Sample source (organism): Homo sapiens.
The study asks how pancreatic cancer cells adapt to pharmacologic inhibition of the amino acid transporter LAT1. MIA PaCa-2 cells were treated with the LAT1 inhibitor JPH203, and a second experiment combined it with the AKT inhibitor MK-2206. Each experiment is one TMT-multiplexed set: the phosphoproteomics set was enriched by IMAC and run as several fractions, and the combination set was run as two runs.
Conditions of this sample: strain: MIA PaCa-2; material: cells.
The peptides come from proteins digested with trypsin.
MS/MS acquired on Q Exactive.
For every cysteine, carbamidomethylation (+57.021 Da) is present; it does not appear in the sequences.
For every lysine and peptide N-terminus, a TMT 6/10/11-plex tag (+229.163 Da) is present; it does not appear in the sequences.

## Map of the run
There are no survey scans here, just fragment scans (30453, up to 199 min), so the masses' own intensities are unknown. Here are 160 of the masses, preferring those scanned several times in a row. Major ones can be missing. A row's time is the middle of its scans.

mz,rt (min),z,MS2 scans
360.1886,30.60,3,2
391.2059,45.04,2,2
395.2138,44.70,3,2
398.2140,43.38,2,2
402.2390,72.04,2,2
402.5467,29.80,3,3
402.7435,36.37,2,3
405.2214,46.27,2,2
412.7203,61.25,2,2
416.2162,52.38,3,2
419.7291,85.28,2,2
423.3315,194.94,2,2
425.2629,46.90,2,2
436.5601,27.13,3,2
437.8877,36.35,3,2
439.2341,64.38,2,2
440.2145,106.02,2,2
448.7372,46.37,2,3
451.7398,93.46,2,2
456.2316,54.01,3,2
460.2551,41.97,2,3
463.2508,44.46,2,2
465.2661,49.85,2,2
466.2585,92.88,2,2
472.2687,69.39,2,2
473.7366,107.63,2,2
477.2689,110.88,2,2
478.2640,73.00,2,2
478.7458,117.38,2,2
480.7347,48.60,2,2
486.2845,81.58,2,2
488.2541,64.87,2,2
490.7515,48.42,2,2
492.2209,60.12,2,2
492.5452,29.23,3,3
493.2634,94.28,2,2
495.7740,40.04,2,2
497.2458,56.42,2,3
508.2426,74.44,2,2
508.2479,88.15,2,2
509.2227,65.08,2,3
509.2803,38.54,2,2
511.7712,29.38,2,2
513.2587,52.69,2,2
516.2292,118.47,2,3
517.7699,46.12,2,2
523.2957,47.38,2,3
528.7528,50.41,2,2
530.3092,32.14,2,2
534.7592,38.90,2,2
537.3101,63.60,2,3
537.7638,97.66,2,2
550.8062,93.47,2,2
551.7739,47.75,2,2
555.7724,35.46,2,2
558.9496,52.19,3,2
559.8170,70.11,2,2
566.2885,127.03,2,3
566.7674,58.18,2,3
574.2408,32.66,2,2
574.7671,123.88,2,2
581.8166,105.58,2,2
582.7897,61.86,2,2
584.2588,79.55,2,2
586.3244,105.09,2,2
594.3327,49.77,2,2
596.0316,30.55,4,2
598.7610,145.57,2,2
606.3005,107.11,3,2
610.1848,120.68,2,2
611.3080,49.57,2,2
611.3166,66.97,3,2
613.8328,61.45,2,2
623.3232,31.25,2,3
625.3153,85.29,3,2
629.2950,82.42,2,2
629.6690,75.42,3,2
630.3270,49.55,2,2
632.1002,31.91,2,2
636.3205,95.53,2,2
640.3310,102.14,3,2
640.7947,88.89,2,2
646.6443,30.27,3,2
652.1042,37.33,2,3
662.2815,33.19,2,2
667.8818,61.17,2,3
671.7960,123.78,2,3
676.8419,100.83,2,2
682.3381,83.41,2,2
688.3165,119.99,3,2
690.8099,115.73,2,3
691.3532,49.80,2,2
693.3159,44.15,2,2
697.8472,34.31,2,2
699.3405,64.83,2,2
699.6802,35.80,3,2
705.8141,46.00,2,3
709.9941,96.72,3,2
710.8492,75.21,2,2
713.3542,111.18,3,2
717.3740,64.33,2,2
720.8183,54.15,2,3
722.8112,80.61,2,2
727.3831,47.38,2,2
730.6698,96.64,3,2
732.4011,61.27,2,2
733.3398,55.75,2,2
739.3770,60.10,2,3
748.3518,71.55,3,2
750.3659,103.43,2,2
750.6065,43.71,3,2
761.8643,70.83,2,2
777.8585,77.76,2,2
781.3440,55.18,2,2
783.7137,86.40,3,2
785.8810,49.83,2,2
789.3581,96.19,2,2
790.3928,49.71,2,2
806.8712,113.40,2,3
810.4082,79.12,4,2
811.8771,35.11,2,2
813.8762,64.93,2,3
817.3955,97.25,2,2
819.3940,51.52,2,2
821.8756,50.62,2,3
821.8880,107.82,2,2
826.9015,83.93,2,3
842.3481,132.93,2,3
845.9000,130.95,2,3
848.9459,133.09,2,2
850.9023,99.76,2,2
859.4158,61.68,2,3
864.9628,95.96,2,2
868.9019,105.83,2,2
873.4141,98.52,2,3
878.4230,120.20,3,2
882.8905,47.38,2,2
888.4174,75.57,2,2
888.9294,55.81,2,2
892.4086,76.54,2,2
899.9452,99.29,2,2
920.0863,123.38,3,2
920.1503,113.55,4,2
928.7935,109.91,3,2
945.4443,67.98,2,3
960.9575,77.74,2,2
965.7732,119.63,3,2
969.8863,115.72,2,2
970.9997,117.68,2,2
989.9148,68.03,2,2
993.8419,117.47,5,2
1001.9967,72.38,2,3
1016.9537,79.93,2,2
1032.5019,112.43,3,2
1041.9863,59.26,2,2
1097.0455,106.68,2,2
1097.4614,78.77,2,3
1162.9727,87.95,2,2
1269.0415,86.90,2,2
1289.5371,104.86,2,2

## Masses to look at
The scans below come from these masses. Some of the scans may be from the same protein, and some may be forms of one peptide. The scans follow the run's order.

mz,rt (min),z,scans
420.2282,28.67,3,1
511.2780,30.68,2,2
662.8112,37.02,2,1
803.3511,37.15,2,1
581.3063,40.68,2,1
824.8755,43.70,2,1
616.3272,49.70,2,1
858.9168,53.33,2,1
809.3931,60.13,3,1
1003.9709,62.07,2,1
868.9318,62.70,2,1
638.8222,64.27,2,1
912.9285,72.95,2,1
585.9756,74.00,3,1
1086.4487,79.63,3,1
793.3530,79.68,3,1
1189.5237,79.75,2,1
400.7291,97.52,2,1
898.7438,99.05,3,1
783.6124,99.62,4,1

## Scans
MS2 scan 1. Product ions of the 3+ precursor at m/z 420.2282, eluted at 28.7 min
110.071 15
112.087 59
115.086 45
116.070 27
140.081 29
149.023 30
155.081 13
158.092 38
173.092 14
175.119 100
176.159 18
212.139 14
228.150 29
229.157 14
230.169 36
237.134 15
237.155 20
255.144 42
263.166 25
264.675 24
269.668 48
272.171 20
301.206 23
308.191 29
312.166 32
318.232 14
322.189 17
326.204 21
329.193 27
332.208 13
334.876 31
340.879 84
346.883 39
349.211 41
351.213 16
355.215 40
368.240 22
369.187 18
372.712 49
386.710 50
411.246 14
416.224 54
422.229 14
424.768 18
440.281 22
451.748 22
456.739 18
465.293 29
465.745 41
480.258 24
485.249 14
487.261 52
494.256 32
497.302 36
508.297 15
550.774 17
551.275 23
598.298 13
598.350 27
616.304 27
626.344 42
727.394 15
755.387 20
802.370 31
Explained peaks: y1 = 175.119, y2 = 272.171, y3 = 329.193, y4 = 416.224, y5 = 487.261, y6 = 616.304, y8 = 802.370, b1 = 301.206, b2++ = 229.157, b4++ = 322.189, b5++ = 386.710, b6++ = 422.229, b7++ = 465.745, b8++ = 494.256, y1-NH3 = 158.092, y2-NH3 = 255.144, y3-NH3 = 312.166, y6-H2O = 598.298, b2-NH3 = 440.281, b3-NH3 = 497.302, b4-NH3 = 626.344, b5-NH3 = 755.387, b7-H2O++ = 456.739, b8-H2O++ = 485.249, internal GP = 155.081, immonium R-NH3 = 112.087, tag ion = 230.169
Interpretation: ARGEEASGPR
Match confidence: 99%
Source protein: Trinucleotide repeat-containing gene 18 protein (TNRC18, O15417)

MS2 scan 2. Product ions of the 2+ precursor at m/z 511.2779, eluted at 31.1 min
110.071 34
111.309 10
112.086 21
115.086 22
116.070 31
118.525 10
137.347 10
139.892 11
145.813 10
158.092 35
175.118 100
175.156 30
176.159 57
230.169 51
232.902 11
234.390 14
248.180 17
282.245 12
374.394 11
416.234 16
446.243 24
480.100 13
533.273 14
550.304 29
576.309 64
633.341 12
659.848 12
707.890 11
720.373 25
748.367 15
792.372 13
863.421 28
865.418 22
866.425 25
Explained peaks: -
Interpretation: not identified

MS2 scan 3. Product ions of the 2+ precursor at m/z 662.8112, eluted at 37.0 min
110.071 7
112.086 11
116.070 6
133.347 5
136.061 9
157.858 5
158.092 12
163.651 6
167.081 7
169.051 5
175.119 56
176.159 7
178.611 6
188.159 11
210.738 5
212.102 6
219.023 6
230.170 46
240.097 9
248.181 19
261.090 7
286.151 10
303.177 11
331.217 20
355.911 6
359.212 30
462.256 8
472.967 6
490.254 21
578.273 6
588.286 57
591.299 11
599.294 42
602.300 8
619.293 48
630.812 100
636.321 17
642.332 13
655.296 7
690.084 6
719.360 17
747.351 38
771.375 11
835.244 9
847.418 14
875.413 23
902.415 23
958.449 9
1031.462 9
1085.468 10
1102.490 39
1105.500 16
Explained peaks: y1 = 175.119, y2 = 303.177, y4 = 578.273, b1 = 359.212, b2 = 490.254, b3 = 619.293, b4 = 747.351, b5 = 875.413, y1-NH3 = 158.092, y2-NH3 = 286.151, y5-CH4SO = 642.332, y6-CH4SO = 771.375, y7-CH4SO = 902.415, b6-CH4SO = 958.449, a1 = 331.217, a2 = 462.256, a3 = 591.299, a4 = 719.360, a5 = 847.418, p-CH4SO++ = 630.812, immonium R-NH3 = 112.086, tag ion = 230.170
Interpretation: EMEQQM[Oxidation]QR
Match confidence: 99%
Source protein: Carnitine O-palmitoyltransferase 1, liver isoform (CPT1A, P50416)

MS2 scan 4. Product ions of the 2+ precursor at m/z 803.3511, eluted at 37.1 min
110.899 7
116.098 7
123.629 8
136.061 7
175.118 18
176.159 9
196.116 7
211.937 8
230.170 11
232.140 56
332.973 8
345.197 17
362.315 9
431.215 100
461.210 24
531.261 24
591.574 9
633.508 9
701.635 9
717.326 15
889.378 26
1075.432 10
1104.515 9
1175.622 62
Explained peaks: y1 = 175.118, y2 = 232.140, y5 = 461.210, y11 = 889.378, y13 = 1075.432, b1 = 345.197, b3 = 531.261, b5 = 717.326, tag ion = 230.170
Interpretation: DADADAGGGADGGDGR
Match confidence: 90%
Source protein: EKC/KEOPS complex subunit LAGE3 (LAGE3, Q14657)

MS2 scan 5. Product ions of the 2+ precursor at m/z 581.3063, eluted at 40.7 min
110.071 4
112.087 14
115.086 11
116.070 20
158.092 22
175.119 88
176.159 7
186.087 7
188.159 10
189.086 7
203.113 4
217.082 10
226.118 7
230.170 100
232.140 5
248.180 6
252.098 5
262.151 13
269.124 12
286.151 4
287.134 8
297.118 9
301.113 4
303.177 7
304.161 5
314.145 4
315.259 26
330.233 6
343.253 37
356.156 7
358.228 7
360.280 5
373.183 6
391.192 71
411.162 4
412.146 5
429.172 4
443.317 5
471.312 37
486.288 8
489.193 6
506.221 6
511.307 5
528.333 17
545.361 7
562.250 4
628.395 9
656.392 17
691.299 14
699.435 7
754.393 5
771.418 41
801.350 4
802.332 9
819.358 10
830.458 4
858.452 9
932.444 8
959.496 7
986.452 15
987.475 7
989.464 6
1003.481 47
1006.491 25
Explained peaks: y1 = 175.119, y2 = 304.161, y3 = 391.192, y4 = 506.221, y6 = 691.299, y7 = 819.358, b1 = 343.253, b2 = 471.312, b3 = 528.333, b4 = 656.392, b5 = 771.418, b6 = 858.452, y1-NH3 = 158.092, y2-H2O = 286.151, y2-NH3 = 287.134, y3-H2O = 373.183, y4-NH3 = 489.193, y7-H2O = 801.350, y7-NH3 = 802.332, b3-NH3 = 511.307, b5-NH3 = 754.393, a1 = 315.259, a2 = 443.317, a4 = 628.395, a6 = 830.458, internal QG = 186.087, internal SE-CO = 189.086, internal SE = 217.082, internal GQD = 301.113, internal QGQ = 314.145, internal QGQD = 429.172, immonium R-NH3 = 112.087, tag ion = 230.170
Interpretation: LQGQDSER
Match confidence: 99%
Source protein: Protein kinase C and casein kinase substrate in neurons protein 3 (PACSIN3, Q9UKS6)

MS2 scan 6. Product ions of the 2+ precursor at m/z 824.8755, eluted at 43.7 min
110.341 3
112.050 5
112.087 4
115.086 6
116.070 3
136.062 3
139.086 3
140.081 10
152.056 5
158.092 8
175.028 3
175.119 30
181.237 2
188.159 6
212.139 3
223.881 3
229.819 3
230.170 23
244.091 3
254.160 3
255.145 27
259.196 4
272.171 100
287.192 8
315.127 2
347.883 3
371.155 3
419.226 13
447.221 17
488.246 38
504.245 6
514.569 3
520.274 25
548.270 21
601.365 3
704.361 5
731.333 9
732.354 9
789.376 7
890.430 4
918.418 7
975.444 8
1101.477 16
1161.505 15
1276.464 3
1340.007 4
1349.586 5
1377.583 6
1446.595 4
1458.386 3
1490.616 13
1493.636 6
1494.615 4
Explained peaks: y1 = 175.119, y2 = 272.171, y4 = 488.246, y7 = 731.333, y11 = 1101.477, b1 = 287.192, b2 = 447.221, b3 = 548.270, b5 = 732.354, b6 = 789.376, b7 = 918.418, b8 = 975.444, b10 = 1161.505, b12 = 1377.583, y1-NH3 = 158.092, y2-H2O = 254.160, y2-NH3 = 255.145, a1 = 259.196, a2 = 419.226, a3 = 520.274, a5 = 704.361, a7 = 890.430, a12 = 1349.586, internal GEG = 244.091, internal GEGA = 315.127, internal PSGE = 371.155, immonium R-NH3 = 112.087, tag ion = 230.170
Interpretation: GCTPSGEGADSEPR
Match confidence: 99%
Source protein: G-patch domain and KOW motifs-containing protein (GPKOW, Q92917)

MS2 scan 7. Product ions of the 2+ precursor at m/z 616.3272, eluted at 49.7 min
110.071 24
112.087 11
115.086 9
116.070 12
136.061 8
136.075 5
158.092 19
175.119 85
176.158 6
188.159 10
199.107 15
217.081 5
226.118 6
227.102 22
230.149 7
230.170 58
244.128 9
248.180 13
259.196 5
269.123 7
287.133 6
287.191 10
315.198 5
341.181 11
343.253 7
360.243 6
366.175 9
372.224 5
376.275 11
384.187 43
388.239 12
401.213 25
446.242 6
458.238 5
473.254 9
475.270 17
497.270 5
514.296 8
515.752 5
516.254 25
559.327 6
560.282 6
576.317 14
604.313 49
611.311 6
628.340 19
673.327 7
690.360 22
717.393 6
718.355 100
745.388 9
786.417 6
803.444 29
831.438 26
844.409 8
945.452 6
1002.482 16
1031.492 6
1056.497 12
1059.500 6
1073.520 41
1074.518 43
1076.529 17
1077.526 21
Explained peaks: y1 = 175.119, y3 = 401.213, y4 = 514.296, y5 = 628.340, y7 = 844.409, b1 = 287.191, b2 = 388.239, b3 = 475.270, b4 = 604.313, b5 = 718.355, b6 = 831.438, y1-NH3 = 158.092, y2-NH3 = 287.133, y3-NH3 = 384.187, y4-NH3 = 497.270, y5-NH3 = 611.311, a1 = 259.196, a2 = 360.243, a4 = 576.317, a5 = 690.360, a6 = 803.444, internal PE-CO = 199.107, internal SE = 217.081, internal PE = 227.102, immonium R-NH3 = 112.087, tag ion = 230.170
Interpretation: GTSENLPER
Match confidence: 99%
Source protein: Large neutral amino acids transporter small subunit 3 (SLC43A1, O75387)

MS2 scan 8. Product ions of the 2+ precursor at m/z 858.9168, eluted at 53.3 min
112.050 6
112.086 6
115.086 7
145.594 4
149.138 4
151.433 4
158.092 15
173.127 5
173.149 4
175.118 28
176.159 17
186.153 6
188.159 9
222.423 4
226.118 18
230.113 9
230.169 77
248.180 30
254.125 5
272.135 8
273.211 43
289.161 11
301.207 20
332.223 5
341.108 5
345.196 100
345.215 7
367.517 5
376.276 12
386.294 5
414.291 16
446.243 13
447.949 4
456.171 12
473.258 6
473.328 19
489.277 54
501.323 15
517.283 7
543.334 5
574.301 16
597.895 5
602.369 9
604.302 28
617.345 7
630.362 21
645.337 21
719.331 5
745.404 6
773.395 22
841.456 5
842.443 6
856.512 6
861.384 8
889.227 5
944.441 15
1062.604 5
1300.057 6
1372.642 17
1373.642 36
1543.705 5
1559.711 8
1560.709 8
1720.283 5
Explained peaks: y1 = 175.118, y3 = 289.161, y5 = 489.277, y6 = 604.302, y7 = 719.331, y9 = 944.441, y14 = 1372.642, b1 = 345.196, b2 = 446.243, b3 = 517.283, b4 = 574.301, b5 = 645.337, b6 = 773.395, y1-NH3 = 158.092, y3-NH3 = 272.135, a5 = 617.345, a6 = 745.404, internal TAG = 230.113, internal PQDD = 456.171, immonium R-NH3 = 112.086, tag ion = 230.169
Interpretation: N[Deamidated]TAGAQPQDDSIGGR
Match confidence: 99%
Source protein: E3 ubiquitin-protein ligase TRIP12 (TRIP12, Q14669)

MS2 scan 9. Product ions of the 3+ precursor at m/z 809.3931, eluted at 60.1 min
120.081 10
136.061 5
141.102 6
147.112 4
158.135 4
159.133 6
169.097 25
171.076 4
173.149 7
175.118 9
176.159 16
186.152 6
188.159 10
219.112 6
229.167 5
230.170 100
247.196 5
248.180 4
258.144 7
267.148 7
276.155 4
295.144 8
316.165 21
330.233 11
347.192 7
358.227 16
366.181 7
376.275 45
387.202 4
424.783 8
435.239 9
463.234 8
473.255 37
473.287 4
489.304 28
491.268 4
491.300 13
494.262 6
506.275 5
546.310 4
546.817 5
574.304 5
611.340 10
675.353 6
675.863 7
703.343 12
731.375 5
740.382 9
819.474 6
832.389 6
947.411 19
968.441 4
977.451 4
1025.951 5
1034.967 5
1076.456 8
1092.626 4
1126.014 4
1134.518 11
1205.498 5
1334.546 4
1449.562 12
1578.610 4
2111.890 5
Explained peaks: y1 = 376.275, y2 = 491.300, y3++ = 424.783, y4++ = 489.304, y5 = 1092.626, y5++ = 546.817, y6++ = 611.340, y7++ = 675.863, y8++ = 740.382, y12++ = 977.451, y13++ = 1034.967, b1 = 358.227, b2 = 473.255, b3 = 574.304, b4 = 703.343, b5 = 832.389, b6 = 947.411, b7 = 1076.456, b8 = 1205.498, b9 = 1334.546, b10 = 1449.562, b11 = 1578.610, b12++ = 968.441, b13++ = 1025.951, y2-H2O = 473.287, y8-H2O++ = 731.375, a1 = 330.233, a3 = 546.310, a4 = 675.353, tag ion = 230.170
Interpretation: QDTEEDEEEDEKDK
Match confidence: 99%
Source protein: Nuclear migration protein nudC (NUDC, Q9Y266)

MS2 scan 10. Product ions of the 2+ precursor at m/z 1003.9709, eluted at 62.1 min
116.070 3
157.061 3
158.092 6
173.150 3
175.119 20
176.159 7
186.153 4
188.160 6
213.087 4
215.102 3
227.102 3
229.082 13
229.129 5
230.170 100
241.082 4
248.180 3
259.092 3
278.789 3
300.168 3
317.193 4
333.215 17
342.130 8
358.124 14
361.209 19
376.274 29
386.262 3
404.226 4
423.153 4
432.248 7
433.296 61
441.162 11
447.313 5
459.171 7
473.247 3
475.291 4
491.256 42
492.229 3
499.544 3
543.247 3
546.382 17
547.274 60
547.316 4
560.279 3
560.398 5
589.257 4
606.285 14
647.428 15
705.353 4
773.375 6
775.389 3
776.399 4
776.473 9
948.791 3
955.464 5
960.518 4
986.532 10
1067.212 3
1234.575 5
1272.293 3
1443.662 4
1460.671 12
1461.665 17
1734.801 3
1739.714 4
Explained peaks: y1 = 175.119, y3 = 317.193, y4 = 404.226, y5 = 491.256, y6 = 606.285, y7 = 705.353, y8 = 776.399, y12 = 1234.575, y14 = 1460.671, b1 = 361.209, b2 = 432.248, b3 = 547.274, b5 = 773.375, y1-NH3 = 158.092, y2-NH3 = 229.129, y3-NH3 = 300.168, y5-H2O = 473.247, y6-NH3 = 589.257, a1 = 333.215, internal DPE = 342.130, tag ion = 230.170, y14 iso1 = 1461.665
Interpretation: MADPESNQEAVN[Deamidated]SSAAR
Match confidence: 99%
Source protein: E3 ubiquitin-protein ligase TRIP12 (TRIP12, Q14669)

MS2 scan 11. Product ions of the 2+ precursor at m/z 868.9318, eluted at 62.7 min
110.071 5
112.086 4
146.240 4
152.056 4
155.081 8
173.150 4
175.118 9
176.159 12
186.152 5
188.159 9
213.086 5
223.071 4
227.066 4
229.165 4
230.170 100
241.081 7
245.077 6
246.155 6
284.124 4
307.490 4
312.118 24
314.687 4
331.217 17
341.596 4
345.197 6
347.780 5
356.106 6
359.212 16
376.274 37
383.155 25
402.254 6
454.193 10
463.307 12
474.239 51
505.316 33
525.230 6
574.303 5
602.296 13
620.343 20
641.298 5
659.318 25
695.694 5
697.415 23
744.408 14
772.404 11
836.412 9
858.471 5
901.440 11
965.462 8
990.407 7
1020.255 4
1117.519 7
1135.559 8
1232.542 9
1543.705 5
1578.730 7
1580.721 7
Explained peaks: y1 = 376.274, y2 = 505.316, y3 = 620.343, y5 = 836.412, y6 = 965.462, y8 = 1135.559, b1 = 359.212, b2 = 474.239, b3 = 602.296, b4 = 659.318, b5 = 772.404, b6 = 901.440, b8 = 1117.519, b9 = 1232.542, a1 = 331.217, a3 = 574.303, a5 = 744.408, internal DE-H2O = 227.066, internal DE = 245.077, tag ion = 230.170
Interpretation: EDQGIETDDEK
Match confidence: 99%
Source protein: Isoform 5 of Rab GTPase-activating protein 1-like (RABGAP1L, Q5R372-5) (or a close relative)

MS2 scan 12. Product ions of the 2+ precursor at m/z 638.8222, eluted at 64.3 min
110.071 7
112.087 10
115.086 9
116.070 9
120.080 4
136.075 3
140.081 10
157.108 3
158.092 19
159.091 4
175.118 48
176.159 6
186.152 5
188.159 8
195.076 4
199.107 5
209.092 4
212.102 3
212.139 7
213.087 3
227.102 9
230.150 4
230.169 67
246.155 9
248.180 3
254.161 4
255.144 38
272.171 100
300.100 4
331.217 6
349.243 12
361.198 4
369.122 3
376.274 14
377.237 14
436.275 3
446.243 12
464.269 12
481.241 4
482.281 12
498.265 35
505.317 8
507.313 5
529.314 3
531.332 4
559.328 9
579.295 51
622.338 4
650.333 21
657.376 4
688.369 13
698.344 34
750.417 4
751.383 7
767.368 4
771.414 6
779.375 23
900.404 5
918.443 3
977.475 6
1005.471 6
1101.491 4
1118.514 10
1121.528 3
Explained peaks: y1 = 175.118, y2 = 272.171, y4 = 498.265, y6 = 698.344, y8 = 900.404, b1 = 377.237, b2 = 464.269, b3 = 579.295, b4 = 650.333, b5 = 779.375, b7 = 1005.471, y1-H2O = 157.108, y1-NH3 = 158.092, y2-H2O = 254.161, y2-NH3 = 255.144, y4-NH3 = 481.241, a1 = 349.243, a2 = 436.275, a4 = 622.338, a5 = 751.383, a7 = 977.475, internal EP-CO = 199.107, internal EP-H2O = 209.092, internal EP = 227.102, immonium R-NH3 = 112.087, immonium F = 120.080, tag ion = 230.169
Interpretation: FSN[Deamidated]AEPEPR
Match confidence: 99%
Source protein: Septin-8 (SEPTIN8, Q92599)

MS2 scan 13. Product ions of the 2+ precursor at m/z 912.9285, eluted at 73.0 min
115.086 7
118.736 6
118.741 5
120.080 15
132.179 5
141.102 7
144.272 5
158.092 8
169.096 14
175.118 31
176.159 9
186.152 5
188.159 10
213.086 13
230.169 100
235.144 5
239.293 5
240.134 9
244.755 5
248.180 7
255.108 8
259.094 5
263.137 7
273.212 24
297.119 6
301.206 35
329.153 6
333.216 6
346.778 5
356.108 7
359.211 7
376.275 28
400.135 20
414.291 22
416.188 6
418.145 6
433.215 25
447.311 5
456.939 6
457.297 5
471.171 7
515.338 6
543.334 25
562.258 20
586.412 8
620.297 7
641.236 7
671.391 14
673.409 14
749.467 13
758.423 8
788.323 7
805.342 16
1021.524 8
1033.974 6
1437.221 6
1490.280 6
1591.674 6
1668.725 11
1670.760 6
Explained peaks: y1 = 175.118, y4 = 433.215, y5 = 562.258, y7 = 805.342, b1 = 301.206, b2 = 414.291, b3 = 543.334, b4 = 671.391, b5 = 758.423, y1-NH3 = 158.092, y3-NH3 = 329.153, y4-NH3 = 416.188, y7-NH3 = 788.323, a1 = 273.212, a3 = 515.338, immonium F = 120.080, tag ion = 230.169
Interpretation: AIEQSFDQDESGNR
Match confidence: 99%
Source protein: Syntaxin-2 (STX2, P32856)

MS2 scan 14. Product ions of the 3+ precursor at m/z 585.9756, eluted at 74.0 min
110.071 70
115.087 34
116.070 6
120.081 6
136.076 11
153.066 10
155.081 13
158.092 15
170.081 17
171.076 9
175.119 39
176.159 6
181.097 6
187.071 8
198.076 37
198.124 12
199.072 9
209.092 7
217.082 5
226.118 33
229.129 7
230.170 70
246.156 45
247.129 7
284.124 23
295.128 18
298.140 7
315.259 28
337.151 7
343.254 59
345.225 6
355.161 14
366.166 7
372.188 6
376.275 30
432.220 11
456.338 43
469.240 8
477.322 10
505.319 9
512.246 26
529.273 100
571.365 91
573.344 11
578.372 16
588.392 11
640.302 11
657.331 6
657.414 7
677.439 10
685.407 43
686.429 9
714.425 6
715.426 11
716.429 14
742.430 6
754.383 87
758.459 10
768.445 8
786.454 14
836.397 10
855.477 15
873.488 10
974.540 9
Explained peaks: y1 = 175.119, y2 = 246.156, y4 = 432.220, y5 = 529.273, y6 = 657.331, y7 = 754.383, b1 = 343.254, b2 = 456.338, b3 = 571.365, b4 = 685.407, b5 = 786.454, b6 = 873.488, y1-NH3 = 158.092, y2-NH3 = 229.129, y5-NH3 = 512.246, y6-NH3 = 640.302, b5-H2O = 768.445, b6-H2O = 855.477, a1 = 315.259, a4 = 657.414, a5 = 758.459, internal PG = 155.081, internal GE = 187.071, internal PQ-CO = 198.124, internal SE-H2O = 199.072, internal SE = 217.082, internal PQ = 226.118, internal PGE = 284.124, internal EPQ-H2O = 337.151, internal EPQ = 355.161, tag ion = 230.170
Interpretation: ILDNTSEPQPGEAR
Match confidence: 99%
Source protein: Carnitine O-palmitoyltransferase 1, liver isoform (CPT1A, P50416)

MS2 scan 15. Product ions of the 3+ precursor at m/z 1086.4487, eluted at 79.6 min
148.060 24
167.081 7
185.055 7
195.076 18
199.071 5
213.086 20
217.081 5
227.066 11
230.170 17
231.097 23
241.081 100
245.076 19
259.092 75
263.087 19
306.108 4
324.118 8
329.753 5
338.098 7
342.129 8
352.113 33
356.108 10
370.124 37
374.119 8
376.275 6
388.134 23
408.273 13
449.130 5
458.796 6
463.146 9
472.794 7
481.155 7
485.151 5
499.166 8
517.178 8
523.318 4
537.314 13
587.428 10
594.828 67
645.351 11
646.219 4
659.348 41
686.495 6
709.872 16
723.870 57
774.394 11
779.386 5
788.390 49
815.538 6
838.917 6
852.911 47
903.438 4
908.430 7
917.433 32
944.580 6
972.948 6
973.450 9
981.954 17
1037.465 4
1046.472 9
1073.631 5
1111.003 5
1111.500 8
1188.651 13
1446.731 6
Explained peaks: y1 = 148.060, y2 = 263.087, b1 = 587.428, b2 = 686.495, b3 = 815.538, b3++ = 408.273, b4 = 944.580, b4++ = 472.794, b5 = 1073.631, b5++ = 537.314, b6 = 1188.651, b6++ = 594.828, b7++ = 659.348, b8 = 1446.731, b8++ = 723.870, b9++ = 788.390, b10++ = 852.911, b11++ = 917.433, b12++ = 981.954, b13++ = 1046.472, b14++ = 1111.003, y2-H2O = 245.076, y3-H2O = 374.119, b9-H2O++ = 779.386, b11-H2O++ = 908.430, b12-H2O++ = 972.948, b12-NH3++ = 973.450, b13-H2O++ = 1037.465, internal EE-CO = 231.097, internal EE-H2O = 241.081, internal EE = 259.092, internal EEE-H2O = 370.124, internal EEE = 388.134, internal EEEE = 517.178, tag ion = 230.170, b14++ iso1 = 1111.500
Interpretation: KVEEEDEEEEEEEEEEEEEEDE
Match confidence: 99%
Source protein: High mobility group protein B3 (HMGB3, O15347)

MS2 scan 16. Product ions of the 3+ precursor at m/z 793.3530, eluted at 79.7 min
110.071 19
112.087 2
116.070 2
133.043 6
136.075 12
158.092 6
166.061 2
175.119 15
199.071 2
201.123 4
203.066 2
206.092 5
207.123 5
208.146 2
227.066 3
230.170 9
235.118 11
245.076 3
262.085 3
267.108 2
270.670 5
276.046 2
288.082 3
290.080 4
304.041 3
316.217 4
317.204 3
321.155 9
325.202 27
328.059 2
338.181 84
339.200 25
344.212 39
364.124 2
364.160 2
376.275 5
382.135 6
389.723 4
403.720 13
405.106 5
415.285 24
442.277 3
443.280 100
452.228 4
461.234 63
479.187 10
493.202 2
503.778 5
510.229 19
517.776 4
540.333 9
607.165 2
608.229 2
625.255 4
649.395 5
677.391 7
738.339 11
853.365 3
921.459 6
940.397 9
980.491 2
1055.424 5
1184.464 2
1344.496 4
Explained peaks: y1 = 175.119, y2 = 338.181, y4 = 510.229, y5 = 625.255, y6 = 738.339, y7 = 853.365, y8 = 940.397, y9 = 1055.424, y10 = 1184.464, y11 = 1344.496, b1 = 344.212, b2 = 443.280, b3 = 540.333, b4 = 677.391, b4++ = 339.200, b5++ = 403.720, b6 = 921.459, b6++ = 461.234, b7++ = 517.776, y1-NH3 = 158.092, y2-NH3 = 321.155, y4-NH3 = 493.202, y5-NH3 = 608.229, b6-H2O++ = 452.228, a1 = 316.217, a2 = 415.285, a4 = 649.395, internal DS = 203.066, internal PH-CO = 207.123, internal ED-H2O = 227.066, internal PH = 235.118, internal ED = 245.076, internal CE-CO = 262.085, internal HE = 267.108, internal DGD = 288.082, internal CE = 290.080, internal HED-H2O = 364.124, internal PHE = 364.160, internal HED = 382.135, internal CED = 405.106, internal PHED = 479.187, immonium H = 110.071, immonium R-NH3 = 112.087, immonium C(cam) = 133.043, immonium Y = 136.075, tag ion = 230.170
Interpretation: NVPHEDICEDSDIDGDYR
Match confidence: 99%
Source protein: Importin subunit alpha-3 (KPNA4, O00629)

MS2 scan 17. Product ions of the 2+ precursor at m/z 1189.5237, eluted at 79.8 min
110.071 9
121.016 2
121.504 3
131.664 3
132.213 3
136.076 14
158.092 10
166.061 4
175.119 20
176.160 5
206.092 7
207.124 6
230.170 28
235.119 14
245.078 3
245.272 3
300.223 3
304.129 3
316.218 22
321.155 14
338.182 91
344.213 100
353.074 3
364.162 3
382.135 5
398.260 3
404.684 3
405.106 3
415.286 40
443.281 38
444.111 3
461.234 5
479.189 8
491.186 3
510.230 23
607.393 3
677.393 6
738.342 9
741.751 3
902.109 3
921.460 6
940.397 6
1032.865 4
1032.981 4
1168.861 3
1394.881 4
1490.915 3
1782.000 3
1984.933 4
The same neutral mass as scan 16, in a different charge state and at about the same time. Shared peaks include scan 16's b2, b4, b6, y1, y2, y4, y6 and y8.
Explained peaks: y1 = 175.119, y2 = 338.182, y4 = 510.230, y6 = 738.342, y8 = 940.397, b1 = 344.213, b2 = 443.281, b4 = 677.393, b6 = 921.460, y1-NH3 = 158.092, y2-NH3 = 321.155, a1 = 316.218, a2 = 415.286, internal PH-CO = 207.124, internal PH = 235.119, internal ED = 245.078, internal PHE = 364.162, internal HED = 382.135, internal CED = 405.106, internal PHED = 479.189, immonium H = 110.071, immonium Y = 136.076, tag ion = 230.170
Interpretation: NVPHEDICEDSDIDGDYR
Match confidence: 99%
Source protein: Importin subunit alpha-3 (KPNA4, O00629)

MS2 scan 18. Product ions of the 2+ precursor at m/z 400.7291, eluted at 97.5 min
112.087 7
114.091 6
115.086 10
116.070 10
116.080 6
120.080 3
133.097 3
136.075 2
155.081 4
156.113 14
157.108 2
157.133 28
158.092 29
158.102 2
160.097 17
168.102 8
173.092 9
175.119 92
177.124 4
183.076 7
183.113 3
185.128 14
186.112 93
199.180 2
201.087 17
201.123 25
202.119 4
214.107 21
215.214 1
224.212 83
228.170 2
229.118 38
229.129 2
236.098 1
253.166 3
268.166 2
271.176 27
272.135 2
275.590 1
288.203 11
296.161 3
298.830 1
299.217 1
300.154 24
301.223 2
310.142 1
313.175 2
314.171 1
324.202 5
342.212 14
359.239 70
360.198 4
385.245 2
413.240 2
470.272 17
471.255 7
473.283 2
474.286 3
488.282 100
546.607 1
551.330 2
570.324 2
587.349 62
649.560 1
Explained peaks: -
Interpretation: no peptide assigned

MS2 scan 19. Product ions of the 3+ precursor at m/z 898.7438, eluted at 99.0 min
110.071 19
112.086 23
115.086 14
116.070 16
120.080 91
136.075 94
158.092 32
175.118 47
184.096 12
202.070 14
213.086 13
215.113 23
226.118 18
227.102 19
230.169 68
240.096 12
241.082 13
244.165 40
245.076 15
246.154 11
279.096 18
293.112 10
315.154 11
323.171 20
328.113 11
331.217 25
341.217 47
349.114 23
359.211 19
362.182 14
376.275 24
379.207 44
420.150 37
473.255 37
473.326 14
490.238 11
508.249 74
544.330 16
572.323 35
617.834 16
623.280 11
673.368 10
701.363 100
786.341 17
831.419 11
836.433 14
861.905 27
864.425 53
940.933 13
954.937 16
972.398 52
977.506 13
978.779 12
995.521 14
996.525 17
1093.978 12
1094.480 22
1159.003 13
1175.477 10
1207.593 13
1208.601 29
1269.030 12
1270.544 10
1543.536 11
Explained peaks: y1 = 175.118, y3 = 379.207, y4 = 508.249, y5 = 623.280, y6 = 786.341, y8 = 972.398, b1 = 359.211, b2 = 473.255, b3 = 572.323, b4 = 701.363, b5 = 864.425, b6 = 977.506, b12++ = 861.905, b14++ = 954.937, b16++ = 1093.978, y1-NH3 = 158.092, y2-NH3 = 215.113, y3-NH3 = 362.182, y4-H2O = 490.238, a1 = 331.217, a3 = 544.330, a4 = 673.368, a5 = 836.433, internal DE = 245.076, internal YD = 279.096, internal EY = 293.112, immonium R-NH3 = 112.086, immonium F = 120.080, immonium Y = 136.075, tag ion = 230.169, b16++ iso1 = 1094.480
Interpretation: ENVEYIEREESDGEYDEFGR
Match confidence: 90%
Source protein: Zinc finger Ran-binding domain-containing protein 2 (ZRANB2, O95218)

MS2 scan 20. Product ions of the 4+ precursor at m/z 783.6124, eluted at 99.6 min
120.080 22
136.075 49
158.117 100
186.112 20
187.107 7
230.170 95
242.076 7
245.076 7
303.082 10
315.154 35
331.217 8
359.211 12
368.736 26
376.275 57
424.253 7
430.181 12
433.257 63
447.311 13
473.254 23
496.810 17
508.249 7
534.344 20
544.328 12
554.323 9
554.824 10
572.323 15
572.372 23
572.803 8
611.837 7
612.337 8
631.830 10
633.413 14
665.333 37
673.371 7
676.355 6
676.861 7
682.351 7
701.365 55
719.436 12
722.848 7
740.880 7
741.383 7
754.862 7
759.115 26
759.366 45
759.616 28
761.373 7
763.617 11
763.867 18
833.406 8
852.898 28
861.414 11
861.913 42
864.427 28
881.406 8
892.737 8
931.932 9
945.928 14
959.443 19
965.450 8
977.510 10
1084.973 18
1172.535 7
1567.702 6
Against scan 19, the neutral mass is about 437.21 Da heavier. The peaks in common include that scan's b1, b2, b3, b4, b5 and b6.
Explained peaks: y1 = 376.275, y4++ = 368.736, y5++ = 433.257, y9++ = 665.333, y10++ = 722.848, b1 = 359.211, b2 = 473.254, b3 = 572.323, b4 = 701.365, b5 = 864.427, b6 = 977.510, b8++ = 631.830, y3-NH3 = 572.372, y4-NH3 = 719.436, y5-H2O++ = 424.253, b12-H3PO4++ = 852.898, b13-H3PO4++ = 881.406, b14-H3PO4++ = 945.928, b16-H3PO4++ = 1084.973, a1 = 331.217, a3 = 544.328, a4 = 673.371, p-H3PO4++++ = 759.115, internal DE = 245.076, immonium F = 120.080, immonium Y = 136.075, tag ion = 230.170, p-H3PO4++++ iso1 = 759.366, p-H3PO4++++ iso2 = 759.616
Interpretation: ENVEYIEREES[Phospho]DGEYDEFGRK
Match confidence: 99%
Source protein: Zinc finger Ran-binding domain-containing protein 2 (ZRANB2, O95218)

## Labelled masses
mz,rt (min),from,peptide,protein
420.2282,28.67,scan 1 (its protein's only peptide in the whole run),ARGEEASGPR,TNRC18 (rests on one peptide)
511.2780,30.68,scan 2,unknown,-
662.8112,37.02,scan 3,EMEQQM[Oxidation]QR,CPT1A
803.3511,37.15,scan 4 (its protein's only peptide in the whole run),DADADAGGGADGGDGR,LAGE3 (rests on one peptide)
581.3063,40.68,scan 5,LQGQDSER,PACSIN3
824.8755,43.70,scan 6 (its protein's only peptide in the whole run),GCTPSGEGADSEPR,GPKOW (rests on one peptide)
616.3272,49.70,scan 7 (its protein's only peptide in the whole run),GTSENLPER,SLC43A1 (rests on one peptide)
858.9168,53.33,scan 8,N[Deamidated]TAGAQPQDDSIGGR,TRIP12
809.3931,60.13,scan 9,QDTEEDEEEDEKDK,NUDC
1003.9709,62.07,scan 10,MADPESNQEAVN[Deamidated]SSAAR,TRIP12
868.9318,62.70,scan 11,EDQGIETDDEK,RABGAP1L (or a close relative)
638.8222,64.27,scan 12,FSN[Deamidated]AEPEPR,SEPTIN8
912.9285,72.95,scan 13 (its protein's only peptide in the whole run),AIEQSFDQDESGNR,STX2 (rests on one peptide)
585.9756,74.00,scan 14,ILDNTSEPQPGEAR,CPT1A
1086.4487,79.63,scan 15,KVEEEDEEEEEEEEEEEEEEDE,HMGB3
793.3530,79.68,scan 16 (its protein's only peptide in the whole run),NVPHEDICEDSDIDGDYR,KPNA4 (rests on one peptide)
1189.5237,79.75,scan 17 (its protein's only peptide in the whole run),NVPHEDICEDSDIDGDYR,KPNA4 (rests on one peptide)
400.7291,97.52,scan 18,unknown,-
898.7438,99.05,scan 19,ENVEYIEREESDGEYDEFGR,ZRANB2
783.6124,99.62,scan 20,ENVEYIEREES[Phospho]DGEYDEFGRK,ZRANB2

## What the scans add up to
- Scans 3 and 14: 2 peptides of Carnitine O-palmitoyltransferase 1, liver isoform (CPT1A, P50416). These scans cover residues 358-379 of its 773 residues.
- Scans 8 and 10: 2 peptides of E3 ubiquitin-protein ligase TRIP12 (TRIP12, Q14669). These scans cover residues 19-33 and 356-372 of its 1992 residues.
- Scans 19 and 20: 2 peptides of Zinc finger Ran-binding domain-containing protein 2 (ZRANB2, O95218). These scans cover residues 110-130 of its 330 residues.